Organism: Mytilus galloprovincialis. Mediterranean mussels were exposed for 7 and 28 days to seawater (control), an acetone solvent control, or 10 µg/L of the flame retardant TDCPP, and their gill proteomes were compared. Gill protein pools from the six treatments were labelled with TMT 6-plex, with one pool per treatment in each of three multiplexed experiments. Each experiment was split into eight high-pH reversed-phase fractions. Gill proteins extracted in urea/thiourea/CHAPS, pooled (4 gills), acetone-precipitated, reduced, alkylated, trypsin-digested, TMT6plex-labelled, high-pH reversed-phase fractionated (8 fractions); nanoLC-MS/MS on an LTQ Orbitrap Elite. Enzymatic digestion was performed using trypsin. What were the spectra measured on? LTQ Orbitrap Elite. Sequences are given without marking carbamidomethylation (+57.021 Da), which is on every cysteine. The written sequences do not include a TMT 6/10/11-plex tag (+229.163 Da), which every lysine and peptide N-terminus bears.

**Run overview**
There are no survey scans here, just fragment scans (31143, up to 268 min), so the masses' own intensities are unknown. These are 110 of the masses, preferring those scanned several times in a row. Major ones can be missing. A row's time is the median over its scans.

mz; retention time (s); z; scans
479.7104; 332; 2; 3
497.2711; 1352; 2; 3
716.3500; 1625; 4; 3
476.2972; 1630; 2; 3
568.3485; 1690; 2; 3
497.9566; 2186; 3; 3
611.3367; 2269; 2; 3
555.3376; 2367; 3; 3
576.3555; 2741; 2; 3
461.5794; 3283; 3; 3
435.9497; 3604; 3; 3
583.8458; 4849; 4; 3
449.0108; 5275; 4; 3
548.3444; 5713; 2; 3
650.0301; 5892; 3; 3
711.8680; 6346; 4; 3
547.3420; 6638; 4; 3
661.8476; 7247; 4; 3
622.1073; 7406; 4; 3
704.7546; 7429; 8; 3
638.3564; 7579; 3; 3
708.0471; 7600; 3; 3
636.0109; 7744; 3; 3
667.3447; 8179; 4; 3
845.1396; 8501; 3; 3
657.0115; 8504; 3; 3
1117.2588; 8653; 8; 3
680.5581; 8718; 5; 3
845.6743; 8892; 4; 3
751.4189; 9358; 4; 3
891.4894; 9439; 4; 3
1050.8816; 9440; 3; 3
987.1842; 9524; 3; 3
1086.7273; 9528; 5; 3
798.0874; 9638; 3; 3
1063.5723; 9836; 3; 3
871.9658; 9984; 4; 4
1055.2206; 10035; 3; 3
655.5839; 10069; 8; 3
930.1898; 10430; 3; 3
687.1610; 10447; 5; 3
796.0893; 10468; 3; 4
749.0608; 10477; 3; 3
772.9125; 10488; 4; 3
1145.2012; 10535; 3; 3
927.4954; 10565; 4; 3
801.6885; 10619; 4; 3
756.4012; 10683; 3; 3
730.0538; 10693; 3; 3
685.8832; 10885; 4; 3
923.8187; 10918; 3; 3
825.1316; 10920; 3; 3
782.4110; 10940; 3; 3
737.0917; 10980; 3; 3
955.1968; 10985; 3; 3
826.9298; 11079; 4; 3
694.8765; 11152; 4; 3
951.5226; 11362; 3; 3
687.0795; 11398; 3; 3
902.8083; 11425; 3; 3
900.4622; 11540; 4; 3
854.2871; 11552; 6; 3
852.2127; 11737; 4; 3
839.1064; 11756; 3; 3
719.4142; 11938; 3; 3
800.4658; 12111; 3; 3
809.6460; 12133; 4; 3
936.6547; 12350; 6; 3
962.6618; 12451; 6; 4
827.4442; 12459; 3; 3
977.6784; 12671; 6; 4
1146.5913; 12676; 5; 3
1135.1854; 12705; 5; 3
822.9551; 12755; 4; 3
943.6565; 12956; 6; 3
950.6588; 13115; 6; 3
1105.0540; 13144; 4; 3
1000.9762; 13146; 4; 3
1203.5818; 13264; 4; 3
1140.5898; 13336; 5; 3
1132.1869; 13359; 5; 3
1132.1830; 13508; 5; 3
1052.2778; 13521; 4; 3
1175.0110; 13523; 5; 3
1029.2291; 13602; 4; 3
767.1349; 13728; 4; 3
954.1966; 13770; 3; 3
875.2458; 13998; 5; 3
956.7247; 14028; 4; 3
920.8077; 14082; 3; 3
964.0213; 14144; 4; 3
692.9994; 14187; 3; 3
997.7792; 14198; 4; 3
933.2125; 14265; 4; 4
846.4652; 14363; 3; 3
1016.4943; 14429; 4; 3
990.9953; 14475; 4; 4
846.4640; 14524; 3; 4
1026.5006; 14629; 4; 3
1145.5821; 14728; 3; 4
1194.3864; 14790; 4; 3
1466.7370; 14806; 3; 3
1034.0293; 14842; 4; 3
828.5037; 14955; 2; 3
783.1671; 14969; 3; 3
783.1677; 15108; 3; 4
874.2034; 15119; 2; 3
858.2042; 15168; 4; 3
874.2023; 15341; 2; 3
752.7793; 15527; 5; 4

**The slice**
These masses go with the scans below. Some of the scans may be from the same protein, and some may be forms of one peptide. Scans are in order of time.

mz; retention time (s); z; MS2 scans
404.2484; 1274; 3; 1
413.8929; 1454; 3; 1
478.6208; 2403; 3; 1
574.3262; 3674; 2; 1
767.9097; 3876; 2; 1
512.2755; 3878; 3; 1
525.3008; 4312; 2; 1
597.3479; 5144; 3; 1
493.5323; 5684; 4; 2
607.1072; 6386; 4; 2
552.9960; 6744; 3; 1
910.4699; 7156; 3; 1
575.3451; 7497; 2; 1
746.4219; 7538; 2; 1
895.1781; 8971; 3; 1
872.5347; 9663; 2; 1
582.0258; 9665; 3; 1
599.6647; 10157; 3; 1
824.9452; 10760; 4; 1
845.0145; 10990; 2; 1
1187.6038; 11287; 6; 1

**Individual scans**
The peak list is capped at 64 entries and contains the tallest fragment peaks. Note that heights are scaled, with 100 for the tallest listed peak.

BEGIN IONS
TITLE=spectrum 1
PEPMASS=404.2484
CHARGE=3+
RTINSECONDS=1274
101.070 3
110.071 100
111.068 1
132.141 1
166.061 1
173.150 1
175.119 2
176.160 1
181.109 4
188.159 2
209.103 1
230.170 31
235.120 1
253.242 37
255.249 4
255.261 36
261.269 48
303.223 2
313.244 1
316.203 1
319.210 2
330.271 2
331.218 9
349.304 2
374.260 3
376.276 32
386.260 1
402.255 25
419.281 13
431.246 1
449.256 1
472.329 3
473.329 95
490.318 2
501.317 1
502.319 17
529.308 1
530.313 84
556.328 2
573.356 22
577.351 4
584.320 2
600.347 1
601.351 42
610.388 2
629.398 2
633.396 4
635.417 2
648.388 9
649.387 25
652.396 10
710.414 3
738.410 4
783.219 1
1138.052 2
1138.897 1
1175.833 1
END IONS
Labelled peaks: 376.28 y1 +K; 473.33 y2 +P; 610.39 y3 +H; 331.22 b1 +T; 402.26 b2 +A; 530.31 b3 +Q; 601.35 b4 +A; 738.41 b5 +H; 584.32 b4-NH3; 303.22 a1; 374.26 a2; 502.32 a3; 573.36 a4; 710.41 a5; 181.11 int AH-CO; 209.10 int AH; 235.12 int HP; 101.07 imm(Q); 110.07 imm(H); 230.17 whole tag
Candidate sequences:
* TAQAHPK (near certain)

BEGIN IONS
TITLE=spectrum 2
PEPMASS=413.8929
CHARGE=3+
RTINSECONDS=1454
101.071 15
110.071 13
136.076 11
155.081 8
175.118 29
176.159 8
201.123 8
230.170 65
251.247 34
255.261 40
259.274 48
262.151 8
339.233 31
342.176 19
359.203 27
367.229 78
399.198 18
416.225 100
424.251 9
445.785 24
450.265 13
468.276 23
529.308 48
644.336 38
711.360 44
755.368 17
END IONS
Labelled peaks: 175.12 y1 +R; 262.15 y2 +S; 359.20 y3 +P; 416.23 y4 +G; 529.31 y5 +L; 644.34 y6 +D; 367.23 b1 +H; 468.28 b2 +T; 711.36 b4 +QD; 342.18 y3-NH3; 399.20 y4-NH3; 755.37 y7-NH3; 450.27 b2-H2O; 339.23 a1; 155.08 int GP; 101.07 imm(Q); 110.07 imm(H); 230.17 whole tag
Candidate sequences:
* HTQDLGPSR (near certain)

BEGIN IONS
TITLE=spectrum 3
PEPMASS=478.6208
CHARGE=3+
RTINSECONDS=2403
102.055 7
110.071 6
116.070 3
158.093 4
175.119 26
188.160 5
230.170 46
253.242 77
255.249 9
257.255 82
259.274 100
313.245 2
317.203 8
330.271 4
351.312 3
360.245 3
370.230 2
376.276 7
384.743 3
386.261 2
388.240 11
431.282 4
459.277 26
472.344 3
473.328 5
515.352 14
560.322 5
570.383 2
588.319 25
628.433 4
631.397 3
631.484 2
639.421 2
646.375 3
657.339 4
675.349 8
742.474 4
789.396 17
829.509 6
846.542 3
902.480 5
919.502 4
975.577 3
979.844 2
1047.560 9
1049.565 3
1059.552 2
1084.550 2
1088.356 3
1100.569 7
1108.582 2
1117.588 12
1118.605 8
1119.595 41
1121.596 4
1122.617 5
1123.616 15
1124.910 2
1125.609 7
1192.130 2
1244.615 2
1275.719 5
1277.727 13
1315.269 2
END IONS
Labelled peaks: 175.12 y1 +R; 846.54 y5; 975.58 y6 +E; 317.20 b1 +S; 388.24 b2 +A; 459.28 b3 +A; 588.32 b4 +E; 675.35 b5 +S; 789.40 b6 +N; 902.48 b7 +L; 158.09 y1-NH3; 515.35 y2-NH3; 628.43 y3-NH3; 742.47 y4-NH3; 829.51 y5-NH3; 370.23 b2-H2O; 657.34 b5-H2O; 360.25 a2; 431.28 a3; 560.32 a4; 102.06 imm(E); 230.17 whole tag
Candidate sequences:
* SAAESNLKR (near certain)

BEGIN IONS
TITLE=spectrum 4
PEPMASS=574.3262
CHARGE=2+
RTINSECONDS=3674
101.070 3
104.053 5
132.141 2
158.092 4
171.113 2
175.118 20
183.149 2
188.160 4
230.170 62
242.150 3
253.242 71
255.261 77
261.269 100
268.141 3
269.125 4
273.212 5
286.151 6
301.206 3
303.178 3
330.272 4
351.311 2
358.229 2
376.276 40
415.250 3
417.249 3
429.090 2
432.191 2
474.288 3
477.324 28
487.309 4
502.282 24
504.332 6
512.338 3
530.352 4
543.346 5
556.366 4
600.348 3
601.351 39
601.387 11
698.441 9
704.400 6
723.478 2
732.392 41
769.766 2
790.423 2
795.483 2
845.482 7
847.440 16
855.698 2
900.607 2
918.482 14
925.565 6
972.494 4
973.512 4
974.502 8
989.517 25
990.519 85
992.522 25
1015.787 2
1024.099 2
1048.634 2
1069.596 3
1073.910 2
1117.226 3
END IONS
Labelled peaks: 175.12 y1 +R; 303.18 y2 +Q; 790.42 y7; 847.44 y8 +G; 301.21 b1 +A; 358.23 b2 +G; 415.25 b3 +G; 502.28 b4 +S; 601.35 b5 +V; 732.39 b6 +M; 845.48 b7 +I; 158.09 y1-NH3; 286.15 y2-NH3; 273.21 a1; 474.29 a4; 704.40 a6; 101.07 imm(Q); 104.05 imm(M); 230.17 whole tag
Candidate sequences:
* AGGSVMIQR (near certain)

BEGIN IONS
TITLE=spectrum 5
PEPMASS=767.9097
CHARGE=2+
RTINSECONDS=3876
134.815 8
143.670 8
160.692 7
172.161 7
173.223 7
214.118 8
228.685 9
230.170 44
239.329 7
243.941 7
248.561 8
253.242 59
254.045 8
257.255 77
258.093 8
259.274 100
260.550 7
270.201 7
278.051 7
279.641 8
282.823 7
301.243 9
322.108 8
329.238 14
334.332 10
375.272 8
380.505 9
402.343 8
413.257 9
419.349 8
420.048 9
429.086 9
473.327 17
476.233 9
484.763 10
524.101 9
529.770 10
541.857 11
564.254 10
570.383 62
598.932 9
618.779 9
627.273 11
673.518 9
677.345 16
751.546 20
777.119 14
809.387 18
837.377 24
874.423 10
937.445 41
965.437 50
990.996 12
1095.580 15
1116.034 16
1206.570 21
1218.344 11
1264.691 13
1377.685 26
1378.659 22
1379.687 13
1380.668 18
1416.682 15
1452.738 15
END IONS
Labelled peaks: 473.33 y2 +PK; 570.38 y3 +P; 1206.57 y8; 329.24 b1 +V; 677.35 b4 +CTS; 837.38 b5 +C; 965.44 b6 +Q; 301.24 a1; 809.39 a5; 937.45 a6; 230.17 whole tag
Candidate sequences:
* VCTSCQPPK (very likely)

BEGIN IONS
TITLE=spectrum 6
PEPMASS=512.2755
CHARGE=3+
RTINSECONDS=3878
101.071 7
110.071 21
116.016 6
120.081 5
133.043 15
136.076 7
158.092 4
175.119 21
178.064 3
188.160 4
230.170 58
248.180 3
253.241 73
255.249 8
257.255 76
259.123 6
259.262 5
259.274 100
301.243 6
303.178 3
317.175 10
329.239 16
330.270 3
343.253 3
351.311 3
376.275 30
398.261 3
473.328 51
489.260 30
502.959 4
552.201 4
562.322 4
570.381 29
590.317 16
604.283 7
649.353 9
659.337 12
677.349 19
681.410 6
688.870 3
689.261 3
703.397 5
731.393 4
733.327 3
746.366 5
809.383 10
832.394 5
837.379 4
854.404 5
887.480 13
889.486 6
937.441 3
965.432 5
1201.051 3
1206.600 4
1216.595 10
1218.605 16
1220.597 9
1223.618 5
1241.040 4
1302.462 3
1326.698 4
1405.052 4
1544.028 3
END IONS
Same neutral mass as scan 5, at another charge and at about the same time. The peaks in common include scan 5's b1, b4, b5, b6, y2 and y3.
Labelled peaks: 376.28 y1 +K; 473.33 y2 +P; 570.38 y3 +P; 329.24 b1 +V; 590.32 b3 +CT; 677.35 b4 +S; 837.38 b5 +C; 965.43 b6 +Q; 681.41 y4-NH3; 659.34 b4-H2O; 301.24 a1; 562.32 a3; 649.35 a4; 809.38 a5; 937.44 a6; 101.07 imm(Q); 133.04 imm(C(cam)); 230.17 whole tag
Candidate sequences:
* VCTSCQPPK (near certain)

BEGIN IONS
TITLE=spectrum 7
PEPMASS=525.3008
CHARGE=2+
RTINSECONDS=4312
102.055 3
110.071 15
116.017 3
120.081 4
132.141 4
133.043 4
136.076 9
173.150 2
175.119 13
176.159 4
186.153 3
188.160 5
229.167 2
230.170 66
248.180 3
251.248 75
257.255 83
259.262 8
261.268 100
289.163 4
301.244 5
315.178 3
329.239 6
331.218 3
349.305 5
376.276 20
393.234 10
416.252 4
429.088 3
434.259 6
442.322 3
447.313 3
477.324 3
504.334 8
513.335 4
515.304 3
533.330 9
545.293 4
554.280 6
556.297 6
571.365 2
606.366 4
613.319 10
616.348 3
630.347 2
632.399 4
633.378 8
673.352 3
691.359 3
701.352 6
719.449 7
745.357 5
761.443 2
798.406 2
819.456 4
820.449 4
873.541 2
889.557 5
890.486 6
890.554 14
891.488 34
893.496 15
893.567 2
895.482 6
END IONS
Labelled peaks: 175.12 y1 +R; 289.16 y2 +N; 616.35 y5 +VVE; 434.26 b2 +GF; 533.33 b3 +V; 632.40 b4 +V; 761.44 b5 +E; 416.25 b2-H2O; 102.06 imm(E); 120.08 imm(F); 230.17 whole tag
Candidate sequences:
* GFVVENR (very likely)

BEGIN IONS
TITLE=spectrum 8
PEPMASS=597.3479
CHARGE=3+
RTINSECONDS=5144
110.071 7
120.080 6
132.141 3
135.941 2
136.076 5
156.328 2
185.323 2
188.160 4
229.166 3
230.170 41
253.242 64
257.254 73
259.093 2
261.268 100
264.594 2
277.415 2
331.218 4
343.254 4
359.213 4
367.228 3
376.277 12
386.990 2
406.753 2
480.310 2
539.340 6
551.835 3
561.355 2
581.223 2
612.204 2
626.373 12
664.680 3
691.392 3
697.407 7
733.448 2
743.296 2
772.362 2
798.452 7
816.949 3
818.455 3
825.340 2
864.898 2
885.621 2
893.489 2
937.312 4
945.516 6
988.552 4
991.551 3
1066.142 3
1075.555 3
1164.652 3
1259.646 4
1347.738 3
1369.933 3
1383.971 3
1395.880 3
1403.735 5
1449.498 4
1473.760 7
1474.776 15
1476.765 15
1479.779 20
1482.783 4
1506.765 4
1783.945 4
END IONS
Labelled peaks: 376.28 y1 +K; 539.34 y2 +Y; 626.37 y3 +S; 697.41 y4 +A; 798.45 y5 +T; 945.52 y6 +F; 359.21 b1 +E; 1164.65 b6; 331.22 a1; 120.08 imm(F); 136.08 imm(Y); 230.17 whole tag
Candidate sequences:
* EKEFTASYK (very likely)

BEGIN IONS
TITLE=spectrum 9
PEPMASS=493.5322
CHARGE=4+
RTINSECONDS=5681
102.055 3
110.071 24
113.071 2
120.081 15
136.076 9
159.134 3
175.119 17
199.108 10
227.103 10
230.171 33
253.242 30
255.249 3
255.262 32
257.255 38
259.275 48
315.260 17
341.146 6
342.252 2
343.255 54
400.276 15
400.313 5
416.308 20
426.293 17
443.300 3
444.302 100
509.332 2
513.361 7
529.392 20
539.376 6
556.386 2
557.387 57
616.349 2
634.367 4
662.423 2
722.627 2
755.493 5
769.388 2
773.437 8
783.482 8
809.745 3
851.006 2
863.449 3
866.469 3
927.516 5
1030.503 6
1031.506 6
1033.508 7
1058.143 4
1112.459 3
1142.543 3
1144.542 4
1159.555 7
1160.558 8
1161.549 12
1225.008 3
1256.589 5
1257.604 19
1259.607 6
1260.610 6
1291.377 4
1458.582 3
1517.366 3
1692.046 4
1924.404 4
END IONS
Labelled peaks: 175.12 y1 +R; 927.52 y5; 343.26 b1 +L; 444.30 b2 +T; 557.39 b3 +L; 783.48 b5 +PE; 773.44 y4-NH3; 426.29 b2-H2O; 539.38 b3-H2O; 315.26 a1; 416.31 a2; 529.39 a3; 199.11 int PE-CO; 227.10 int PE; 341.15 int PEN; 616.35 int EKE; 102.06 imm(E); 110.07 imm(H); 120.08 imm(F); 230.17 whole tag
Candidate sequences:
* LTLPENFHEKER (near certain)

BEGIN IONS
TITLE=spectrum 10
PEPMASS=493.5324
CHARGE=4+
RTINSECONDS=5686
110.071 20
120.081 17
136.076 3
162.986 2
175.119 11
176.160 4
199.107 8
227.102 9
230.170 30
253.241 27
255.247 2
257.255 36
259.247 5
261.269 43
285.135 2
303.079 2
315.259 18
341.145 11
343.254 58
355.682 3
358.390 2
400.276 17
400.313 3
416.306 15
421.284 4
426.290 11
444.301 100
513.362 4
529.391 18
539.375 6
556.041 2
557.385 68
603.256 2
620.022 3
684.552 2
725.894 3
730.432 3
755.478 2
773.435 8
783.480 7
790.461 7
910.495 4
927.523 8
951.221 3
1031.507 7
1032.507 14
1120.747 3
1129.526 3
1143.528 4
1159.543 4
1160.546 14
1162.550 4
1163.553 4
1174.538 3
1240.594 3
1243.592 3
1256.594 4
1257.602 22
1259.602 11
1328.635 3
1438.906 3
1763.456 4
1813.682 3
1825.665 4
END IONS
Same precursor as scan 9 and at about the same time. Shared peaks include scan 9's b1, b2, b3, b5, y1 and y5.
Labelled peaks: 175.12 y1 +R; 790.46 y4 +EKE; 927.52 y5 +H; 343.25 b1 +L; 444.30 b2 +T; 557.39 b3 +L; 783.48 b5 +PE; 773.44 y4-NH3; 910.50 y5-NH3; 426.29 b2-H2O; 539.38 b3-H2O; 315.26 a1; 416.31 a2; 529.39 a3; 199.11 int PE-CO; 227.10 int PE; 285.14 int FH; 341.15 int PEN; 110.07 imm(H); 120.08 imm(F); 230.17 whole tag
Candidate sequences:
* LTLPENFHEKER (near certain)

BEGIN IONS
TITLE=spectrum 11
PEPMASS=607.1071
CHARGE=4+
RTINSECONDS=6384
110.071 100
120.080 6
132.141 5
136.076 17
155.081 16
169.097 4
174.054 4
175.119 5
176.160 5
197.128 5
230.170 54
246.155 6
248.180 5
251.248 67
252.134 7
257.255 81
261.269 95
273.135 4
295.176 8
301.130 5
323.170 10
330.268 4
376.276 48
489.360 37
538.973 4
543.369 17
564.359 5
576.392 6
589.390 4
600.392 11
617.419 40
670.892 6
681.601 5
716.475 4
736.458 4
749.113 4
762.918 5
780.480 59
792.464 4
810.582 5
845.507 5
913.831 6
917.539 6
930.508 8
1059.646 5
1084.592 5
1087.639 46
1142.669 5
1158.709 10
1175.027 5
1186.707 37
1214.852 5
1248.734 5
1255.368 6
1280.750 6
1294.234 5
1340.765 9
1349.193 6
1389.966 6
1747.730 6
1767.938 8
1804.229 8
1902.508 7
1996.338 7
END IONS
Labelled peaks: 376.28 y1 +K; 489.36 y2 +I; 617.42 y3 +Q; 780.48 y4 +Y; 917.54 y5 +H; 716.48 b2 +KE; 845.51 b3 +E; 1087.64 b5 +IE; 1186.71 b6 +V; 670.89 b8++ +PG; 600.39 y3-NH3; 1059.65 a5; 1158.71 a6; 155.08 int PG; 169.10 int PA; 197.13 int VP; 252.13 int PGP; 273.14 int HY-CO; 301.13 int HY; 323.17 int PGPA; 110.07 imm(H); 136.08 imm(Y); 230.17 whole tag
Candidate sequences:
* KEEIEVPGPAHYQIK (near certain)

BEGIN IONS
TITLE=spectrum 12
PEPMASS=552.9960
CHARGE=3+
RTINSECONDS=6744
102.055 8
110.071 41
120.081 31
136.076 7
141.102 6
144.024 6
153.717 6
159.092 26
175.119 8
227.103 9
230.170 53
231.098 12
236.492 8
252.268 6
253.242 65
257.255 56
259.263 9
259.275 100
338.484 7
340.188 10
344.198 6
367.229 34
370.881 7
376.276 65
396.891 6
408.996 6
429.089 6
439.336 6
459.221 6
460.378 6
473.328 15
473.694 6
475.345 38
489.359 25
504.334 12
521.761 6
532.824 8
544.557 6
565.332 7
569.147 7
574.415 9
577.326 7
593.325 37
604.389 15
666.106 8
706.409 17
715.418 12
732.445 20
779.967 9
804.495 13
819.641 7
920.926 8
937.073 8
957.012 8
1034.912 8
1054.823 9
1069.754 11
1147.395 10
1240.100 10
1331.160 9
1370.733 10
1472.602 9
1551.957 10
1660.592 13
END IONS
Labelled peaks: 376.28 y1 +K; 475.35 y2 +V; 574.42 y3 +V; 367.23 b1 +H; 593.33 b3 +PE; 706.41 b4 +L; 565.33 a3; 340.19 int PEL; 102.06 imm(E); 110.07 imm(H); 120.08 imm(F); 230.17 whole tag
Candidate sequences:
* HPELFTEVVK (very likely)

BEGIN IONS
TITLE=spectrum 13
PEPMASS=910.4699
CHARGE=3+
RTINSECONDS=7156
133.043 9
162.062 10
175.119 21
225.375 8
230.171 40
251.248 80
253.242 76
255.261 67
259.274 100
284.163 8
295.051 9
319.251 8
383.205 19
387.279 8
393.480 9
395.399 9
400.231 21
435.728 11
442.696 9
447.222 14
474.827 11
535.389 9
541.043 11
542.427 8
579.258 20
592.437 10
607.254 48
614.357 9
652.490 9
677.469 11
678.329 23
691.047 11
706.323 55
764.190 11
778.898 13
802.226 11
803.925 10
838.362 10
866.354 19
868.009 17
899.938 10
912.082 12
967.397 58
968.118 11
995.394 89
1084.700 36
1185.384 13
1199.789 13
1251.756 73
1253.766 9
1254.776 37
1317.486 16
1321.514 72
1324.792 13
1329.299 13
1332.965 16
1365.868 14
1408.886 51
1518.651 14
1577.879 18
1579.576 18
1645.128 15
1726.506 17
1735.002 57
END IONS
Labelled peaks: 175.12 y1 +R; 400.23 y3 +PQ; 614.36 y5 +TL; 1084.70 y7 +KI; 1408.89 y11; 1735.00 y14 +PND; 868.01 y14++; 447.22 b2 +GC; 607.25 b3 +C; 706.32 b4 +V; 866.35 b5 +C; 995.39 b6 +E; 1321.51 b9 +PND; 383.21 y3-NH3; 579.26 a3; 678.33 a4; 838.36 a5; 967.40 a6; 133.04 imm(C(cam)); 230.17 whole tag
Candidate sequences:
* GCCVCEPNDGPGIKITLPQR (near certain)

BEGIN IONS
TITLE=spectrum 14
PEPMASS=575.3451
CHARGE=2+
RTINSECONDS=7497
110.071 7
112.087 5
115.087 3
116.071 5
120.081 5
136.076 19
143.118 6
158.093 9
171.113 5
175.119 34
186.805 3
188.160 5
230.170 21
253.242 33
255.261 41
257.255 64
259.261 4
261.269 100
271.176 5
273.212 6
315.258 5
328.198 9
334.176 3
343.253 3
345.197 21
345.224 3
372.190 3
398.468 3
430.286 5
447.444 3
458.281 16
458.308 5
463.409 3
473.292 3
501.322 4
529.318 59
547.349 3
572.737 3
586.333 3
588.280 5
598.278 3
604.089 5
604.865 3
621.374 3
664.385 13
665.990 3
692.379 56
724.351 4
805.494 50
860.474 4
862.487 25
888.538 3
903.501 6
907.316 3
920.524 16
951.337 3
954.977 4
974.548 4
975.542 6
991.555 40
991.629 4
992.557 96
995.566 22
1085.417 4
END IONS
Labelled peaks: 175.12 y1 +R; 345.22 y3 +GL; 458.31 y4 +I; 621.37 y5 +Y; 805.49 y7 +IA; 345.20 b1 +D; 458.28 b2 +I; 529.32 b3 +A; 692.38 b4 +Y; 862.49 b6 +IG; 158.09 y1-NH3; 271.18 y2-NH3; 328.20 y3-NH3; 430.29 a2; 501.32 a3; 664.39 a4; 334.18 int YIG; 112.09 imm(R-NH3); 136.08 imm(Y); 230.17 whole tag
Candidate sequences:
* DIAYIGLR (near certain)

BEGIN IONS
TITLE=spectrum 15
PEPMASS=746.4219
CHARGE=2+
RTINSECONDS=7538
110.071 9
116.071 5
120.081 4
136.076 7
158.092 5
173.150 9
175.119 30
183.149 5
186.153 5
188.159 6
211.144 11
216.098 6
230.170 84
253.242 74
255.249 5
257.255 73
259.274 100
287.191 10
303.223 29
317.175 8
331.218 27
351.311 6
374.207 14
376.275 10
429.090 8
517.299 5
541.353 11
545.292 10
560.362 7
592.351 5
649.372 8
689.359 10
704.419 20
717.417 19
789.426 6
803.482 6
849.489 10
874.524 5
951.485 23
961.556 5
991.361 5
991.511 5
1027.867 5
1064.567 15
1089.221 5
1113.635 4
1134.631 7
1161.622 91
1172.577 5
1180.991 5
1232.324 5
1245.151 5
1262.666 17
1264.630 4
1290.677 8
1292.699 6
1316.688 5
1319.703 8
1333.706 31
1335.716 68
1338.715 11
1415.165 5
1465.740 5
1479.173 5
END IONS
Labelled peaks: 175.12 y1 +R; 689.36 y6; 951.49 y8 +YV; 1064.57 y9 +L; 1161.62 y10 +P; 331.22 b1 +T; 541.35 b3 +PL; 704.42 b4 +Y; 803.48 b5 +V; 874.52 b6 +A; 961.56 b7 +S; 158.09 y1-NH3; 303.22 a1; 374.21 int PLY; 136.08 imm(Y); 230.17 whole tag
Candidate sequences:
* TPLYVASQLDR (near certain)
Another precursor seems to contribute: EWVSLGSEK [z=2] - 376.28 y1; 545.29 b2; 592.35 y3; 649.37 y4; 849.49 y6; 1134.63 y8

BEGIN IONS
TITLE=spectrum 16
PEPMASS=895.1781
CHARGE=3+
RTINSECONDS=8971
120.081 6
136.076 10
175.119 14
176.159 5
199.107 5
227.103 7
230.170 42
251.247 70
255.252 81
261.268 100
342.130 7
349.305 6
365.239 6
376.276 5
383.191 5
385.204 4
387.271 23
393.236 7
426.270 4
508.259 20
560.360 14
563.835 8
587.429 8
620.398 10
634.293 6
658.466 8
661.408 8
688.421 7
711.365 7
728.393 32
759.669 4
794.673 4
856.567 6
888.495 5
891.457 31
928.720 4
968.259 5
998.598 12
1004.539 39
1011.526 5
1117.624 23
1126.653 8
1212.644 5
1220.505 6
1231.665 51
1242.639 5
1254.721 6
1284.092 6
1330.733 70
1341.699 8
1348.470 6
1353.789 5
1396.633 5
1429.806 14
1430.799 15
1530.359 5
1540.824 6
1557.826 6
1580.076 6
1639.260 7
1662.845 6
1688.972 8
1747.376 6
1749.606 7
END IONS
Labelled peaks: 175.12 y1 +R; 387.27 y3 +LV; 728.39 y6 +PED; 891.46 y7 +Y; 1004.54 y8 +L; 1117.62 y9 +I; 1231.67 y10 +N; 1330.73 y11 +V; 1429.81 y12 +V; 587.43 b1 +K; 658.47 b2 +A; 998.60 b5 +PEN; 1126.65 b6 +Q; 563.84 b6++; 1254.72 b7 +Q; 1353.79 b8 +V; 711.37 y6-NH3; 1540.82 y13-NH3; 342.13 int PED; 426.27 int VVNI; 136.08 imm(Y); 230.17 whole tag; 1430.80 y12 iso1
Candidate sequences:
* KAPENQQVVNILYPEDLVR (near certain)

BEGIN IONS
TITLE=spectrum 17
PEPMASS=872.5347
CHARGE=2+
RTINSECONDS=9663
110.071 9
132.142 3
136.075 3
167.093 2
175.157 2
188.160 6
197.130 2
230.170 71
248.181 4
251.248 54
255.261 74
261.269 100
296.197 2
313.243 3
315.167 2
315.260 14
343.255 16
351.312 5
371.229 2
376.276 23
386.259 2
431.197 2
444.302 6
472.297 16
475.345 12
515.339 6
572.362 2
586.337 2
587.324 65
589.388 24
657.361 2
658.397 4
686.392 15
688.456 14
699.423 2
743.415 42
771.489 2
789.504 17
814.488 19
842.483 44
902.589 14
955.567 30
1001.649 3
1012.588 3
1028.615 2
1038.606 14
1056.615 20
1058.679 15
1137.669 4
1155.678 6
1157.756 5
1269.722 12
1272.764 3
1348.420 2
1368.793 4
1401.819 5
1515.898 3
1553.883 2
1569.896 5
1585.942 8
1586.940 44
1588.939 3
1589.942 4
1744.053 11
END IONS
Labelled peaks: 376.28 y1 +K; 475.35 y2 +V; 589.39 y3 +N; 688.46 y4 +V; 789.50 y5 +T; 902.59 y6 +L; 1001.65 y7 +V; 1058.68 y8 +G; 1157.76 y9 +V; 1272.76 y10 +D; 1401.82 y11 +E; 343.26 b1 +L; 472.30 b2 +E; 587.32 b3 +D; 686.39 b4 +V; 743.42 b5 +G; 842.48 b6 +V; 955.57 b7 +L; 1056.62 b8 +T; 1155.68 b9 +V; 1269.72 b10 +N; 1368.79 b11 +V; 572.36 y3-NH3; 771.49 y5-H2O; 1038.61 b8-H2O; 1137.67 b9-H2O; 315.26 a1; 444.30 a2; 658.40 a4; 814.49 a6; 1028.62 a8; 1744.05 parent; 315.17 int TVN; 371.23 int GVLT; 230.17 whole tag
Candidate sequences:
* LEDVGVLTVNVK (near certain)

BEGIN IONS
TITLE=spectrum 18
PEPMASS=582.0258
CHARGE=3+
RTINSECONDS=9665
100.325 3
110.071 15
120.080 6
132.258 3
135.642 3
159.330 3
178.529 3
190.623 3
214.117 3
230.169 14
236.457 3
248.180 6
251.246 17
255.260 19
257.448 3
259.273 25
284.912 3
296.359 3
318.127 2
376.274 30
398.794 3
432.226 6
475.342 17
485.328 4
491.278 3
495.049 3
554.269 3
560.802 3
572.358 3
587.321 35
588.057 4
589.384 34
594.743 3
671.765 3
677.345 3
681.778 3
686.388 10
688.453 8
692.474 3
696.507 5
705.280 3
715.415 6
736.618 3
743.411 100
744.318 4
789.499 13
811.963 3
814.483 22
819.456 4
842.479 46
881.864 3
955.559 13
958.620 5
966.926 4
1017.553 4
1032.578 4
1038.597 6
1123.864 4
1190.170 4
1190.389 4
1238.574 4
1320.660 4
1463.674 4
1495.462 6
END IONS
Same neutral mass as scan 17, in a different charge state and at about the same time. The peaks in common include that scan's b5, b6, b7, y1, y2, y3, y4 and y5.
Labelled peaks: 376.27 y1 +K; 475.34 y2 +V; 589.38 y3 +N; 688.45 y4 +V; 789.50 y5 +T; 587.32 b3 +LED; 686.39 b4 +V; 743.41 b5 +G; 842.48 b6 +V; 955.56 b7 +L; 572.36 y3-NH3; 1038.60 b8-H2O; 715.42 a5; 814.48 a6; 214.12 int VN; 230.17 whole tag
Candidate sequences:
* LEDVGVLTVNVK (near certain)

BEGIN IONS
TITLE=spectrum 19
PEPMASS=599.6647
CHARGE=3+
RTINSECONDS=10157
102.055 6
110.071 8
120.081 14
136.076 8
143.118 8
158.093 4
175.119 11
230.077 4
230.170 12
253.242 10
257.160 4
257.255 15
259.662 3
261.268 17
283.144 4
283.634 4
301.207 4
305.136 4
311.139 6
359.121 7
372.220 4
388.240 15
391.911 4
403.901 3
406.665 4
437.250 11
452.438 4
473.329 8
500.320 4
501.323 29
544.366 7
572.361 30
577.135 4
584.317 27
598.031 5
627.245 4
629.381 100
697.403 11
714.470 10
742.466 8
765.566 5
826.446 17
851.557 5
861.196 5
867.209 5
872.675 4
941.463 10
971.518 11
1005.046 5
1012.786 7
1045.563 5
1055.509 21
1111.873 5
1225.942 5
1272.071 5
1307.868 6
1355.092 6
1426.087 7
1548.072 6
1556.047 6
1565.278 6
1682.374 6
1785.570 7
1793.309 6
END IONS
Labelled peaks: 175.12 y1 +R; 437.25 y3 +YV; 584.32 y4 +F; 697.40 y5 +I; 826.45 y6 +E; 1055.51 y8 +ND; 301.21 b1 +A; 388.24 b2 +S; 501.32 b3 +L; 572.36 b4 +A; 629.38 b5 +G; 742.47 b6 +I; 158.09 y1-NH3; 257.16 y2-NH3; 473.33 a3; 544.37 a4; 714.47 a6; 230.08 int ND; 283.14 int FY-CO; 311.14 int FY; 359.12 int NDE; 102.06 imm(E); 120.08 imm(F); 136.08 imm(Y); 230.17 whole tag
Candidate sequences:
* ASLAGINDEIFYVR (near certain)

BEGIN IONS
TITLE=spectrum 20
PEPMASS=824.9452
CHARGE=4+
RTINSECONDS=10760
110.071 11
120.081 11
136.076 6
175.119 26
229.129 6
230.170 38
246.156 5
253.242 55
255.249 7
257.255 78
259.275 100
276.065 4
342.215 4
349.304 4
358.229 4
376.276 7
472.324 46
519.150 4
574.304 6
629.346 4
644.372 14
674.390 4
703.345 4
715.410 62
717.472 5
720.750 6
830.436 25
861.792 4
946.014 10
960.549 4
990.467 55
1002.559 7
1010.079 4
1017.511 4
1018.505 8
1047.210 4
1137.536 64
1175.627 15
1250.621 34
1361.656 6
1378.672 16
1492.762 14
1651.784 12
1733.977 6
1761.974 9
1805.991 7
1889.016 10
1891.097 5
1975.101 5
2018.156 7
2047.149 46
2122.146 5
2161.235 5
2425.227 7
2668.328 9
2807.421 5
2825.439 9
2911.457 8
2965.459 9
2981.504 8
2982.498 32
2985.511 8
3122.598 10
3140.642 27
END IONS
Labelled peaks: 175.12 y1 +R; 246.16 y2 +A; 472.32 y4 +IL; 644.37 y6 +GD; 715.41 y7 +A; 830.44 y8 +D; 990.47 y9 +C; 1137.54 y10 +F; 1250.62 y11 +L; 1378.67 y12 +Q; 1651.78 y14 +CL; 2122.15 y16 +KL; 358.23 b2 +GA; 574.30 b4 +SE; 703.35 b5 +E; 1175.63 b7 +KD; 1805.99 b10 +KLC; 2047.15 b12 +LQ; 720.75 b13+++ +L; 2825.44 b19; 229.13 y2-NH3; 342.22 y3-NH3; 1361.66 y12-NH3; 2807.42 b19-H2O; 276.07 int CD; 120.08 imm(F); 230.17 whole tag
Candidate sequences:
* GASEEKDKLCLQLFCDAGDILAR (near certain)

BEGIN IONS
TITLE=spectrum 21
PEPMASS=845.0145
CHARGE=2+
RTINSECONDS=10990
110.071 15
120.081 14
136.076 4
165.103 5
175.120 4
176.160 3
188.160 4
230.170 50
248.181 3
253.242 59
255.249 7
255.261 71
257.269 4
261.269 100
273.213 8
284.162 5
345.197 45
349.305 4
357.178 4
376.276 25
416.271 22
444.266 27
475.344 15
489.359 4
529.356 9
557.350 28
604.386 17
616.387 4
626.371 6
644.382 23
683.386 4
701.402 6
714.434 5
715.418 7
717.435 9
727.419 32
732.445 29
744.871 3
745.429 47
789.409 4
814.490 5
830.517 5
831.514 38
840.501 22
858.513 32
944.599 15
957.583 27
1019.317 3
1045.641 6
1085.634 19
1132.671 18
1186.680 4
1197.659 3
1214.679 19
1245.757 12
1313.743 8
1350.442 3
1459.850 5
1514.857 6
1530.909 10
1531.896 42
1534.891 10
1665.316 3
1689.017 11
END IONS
Labelled peaks: 376.28 y1 +K; 475.34 y2 +V; 604.39 y3 +E; 732.45 y4 +Q; 831.51 y5 +V; 944.60 y6 +I; 1045.64 y7 +T; 1132.67 y8 +S; 1245.76 y9 +L; 345.20 b1 +D; 444.27 b2 +V; 557.35 b3 +L; 644.38 b4 +S; 745.43 b5 +T; 858.51 b6 +I; 957.58 b7 +V; 1085.63 b8 +Q; 1214.68 b9 +E; 1313.74 b10 +V; 714.43 y4-H2O; 715.42 y4-NH3; 814.49 y5-NH3; 626.37 b4-H2O; 727.42 b5-H2O; 840.50 b6-H2O; 1197.66 b9-NH3; 416.27 a2; 529.36 a3; 616.39 a4; 717.44 a5; 830.52 a6; 1186.68 a9; 1689.02 parent; 357.18 int VQE; 230.17 whole tag
Candidate sequences:
* DVLSTIVQEVK (near certain)

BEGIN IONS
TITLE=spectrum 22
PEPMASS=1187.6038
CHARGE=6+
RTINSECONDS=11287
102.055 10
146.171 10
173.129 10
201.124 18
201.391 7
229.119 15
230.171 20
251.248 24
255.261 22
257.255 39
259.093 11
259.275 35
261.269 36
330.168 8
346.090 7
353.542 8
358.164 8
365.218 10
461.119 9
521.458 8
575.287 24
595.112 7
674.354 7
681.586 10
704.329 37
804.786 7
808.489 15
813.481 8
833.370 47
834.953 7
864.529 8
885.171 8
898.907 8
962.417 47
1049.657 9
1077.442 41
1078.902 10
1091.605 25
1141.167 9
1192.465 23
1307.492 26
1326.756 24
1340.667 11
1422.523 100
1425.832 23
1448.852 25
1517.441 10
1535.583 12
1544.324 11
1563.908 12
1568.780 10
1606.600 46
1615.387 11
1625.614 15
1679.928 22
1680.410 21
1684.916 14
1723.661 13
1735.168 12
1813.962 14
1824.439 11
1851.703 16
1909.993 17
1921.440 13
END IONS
Labelled peaks: none made
Candidate sequences: no peptide assigned

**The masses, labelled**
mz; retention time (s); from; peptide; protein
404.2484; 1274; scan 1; TAQAHPK; Hydroxysteroid dehydrogenase-like protein 2 (A0A8B6BVE0)
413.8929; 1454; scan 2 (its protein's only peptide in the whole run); HTQDLGPSR; Fibronectin type-III domain-containing protein (A0A8B6GZ64) (rests on one peptide)
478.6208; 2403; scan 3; SAAESNLKR; aldehyde dehydrogenase (NAD(+)) (A0A8B6CHV9)
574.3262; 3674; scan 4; AGGSVMIQR; Protein phosphatase 1B (A0A8B6FGQ8)
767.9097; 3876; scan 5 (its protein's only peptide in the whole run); VCTSCQPPK; Tyrosine-protein kinase ephrin type A/B receptor-like domain-containing protein (A0A8B6CB28) (rests on one peptide)
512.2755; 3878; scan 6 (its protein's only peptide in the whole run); VCTSCQPPK; Tyrosine-protein kinase ephrin type A/B receptor-like domain-containing protein (A0A8B6CB28) (rests on one peptide)
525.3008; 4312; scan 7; GFVVENR; Uncharacterized protein (A0A8B6GFL2)
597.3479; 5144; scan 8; EKEFTASYK; Uncharacterized protein (A0A8B6GFL2)
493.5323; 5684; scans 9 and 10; LTLPENFHEKER; BTB domain-containing protein (A0A8B6D188)
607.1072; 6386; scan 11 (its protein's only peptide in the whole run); KEEIEVPGPAHYQIK; Sperm-tail PG-rich repeat-containing protein 2 (A0A8B6CR00) (rests on one peptide)
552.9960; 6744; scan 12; HPELFTEVVK; E3 ubiquitin-protein ligase HUWE1 (A0A8B6D2Q9)
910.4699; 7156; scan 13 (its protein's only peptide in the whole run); GCCVCEPNDGPGIKITLPQR; Uncharacterized protein (A0A8B6HNR5) (rests on one peptide)
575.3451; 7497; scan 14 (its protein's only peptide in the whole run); DIAYIGLR; Arginase (A0A8B6BH93) (rests on one peptide)
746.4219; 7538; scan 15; TPLYVASQLDR; Ion transport domain-containing protein (A0A8B6EP15)
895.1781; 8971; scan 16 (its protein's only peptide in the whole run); KAPENQQVVNILYPEDLVR; Small ribosomal subunit protein mS23 (A0A8B6FKK6) (rests on one peptide)
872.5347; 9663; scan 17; LEDVGVLTVNVK; Protocadherin Fat 4 (A0A8B6FW24)
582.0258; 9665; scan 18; LEDVGVLTVNVK; Protocadherin Fat 4 (A0A8B6FW24)
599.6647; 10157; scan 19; ASLAGINDEIFYVR; Protocadherin Fat 4 (A0A8B6FW24)
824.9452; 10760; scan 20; GASEEKDKLCLQLFCDAGDILAR; N-acetyl-D-glucosamine kinase (A0A8B6CSN9)
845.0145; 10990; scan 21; DVLSTIVQEVK; E3 ubiquitin-protein ligase HUWE1 (A0A8B6D2Q9)
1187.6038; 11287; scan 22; unlabelled; -

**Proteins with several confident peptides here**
- Scans 7 and 8: 2 peptides of Uncharacterized protein (MGAL_10B007002, A0A8B6GFL2). These scans cover residues 167-175 and 219-225 of its 253 residues.
- Scans 12 and 21: 2 peptides of E3 ubiquitin-protein ligase HUWE1 (MGAL_10B058464, A0A8B6D2Q9). These scans cover residues 1520-1530 and 1887-1896 of its 2428 residues.
- Scans 17, 18 and 19: 2 peptides of Protocadherin Fat 4 (MGAL_10B068602, A0A8B6FW24). These scans cover residues 208-221 and 671-682 of its 866 residues.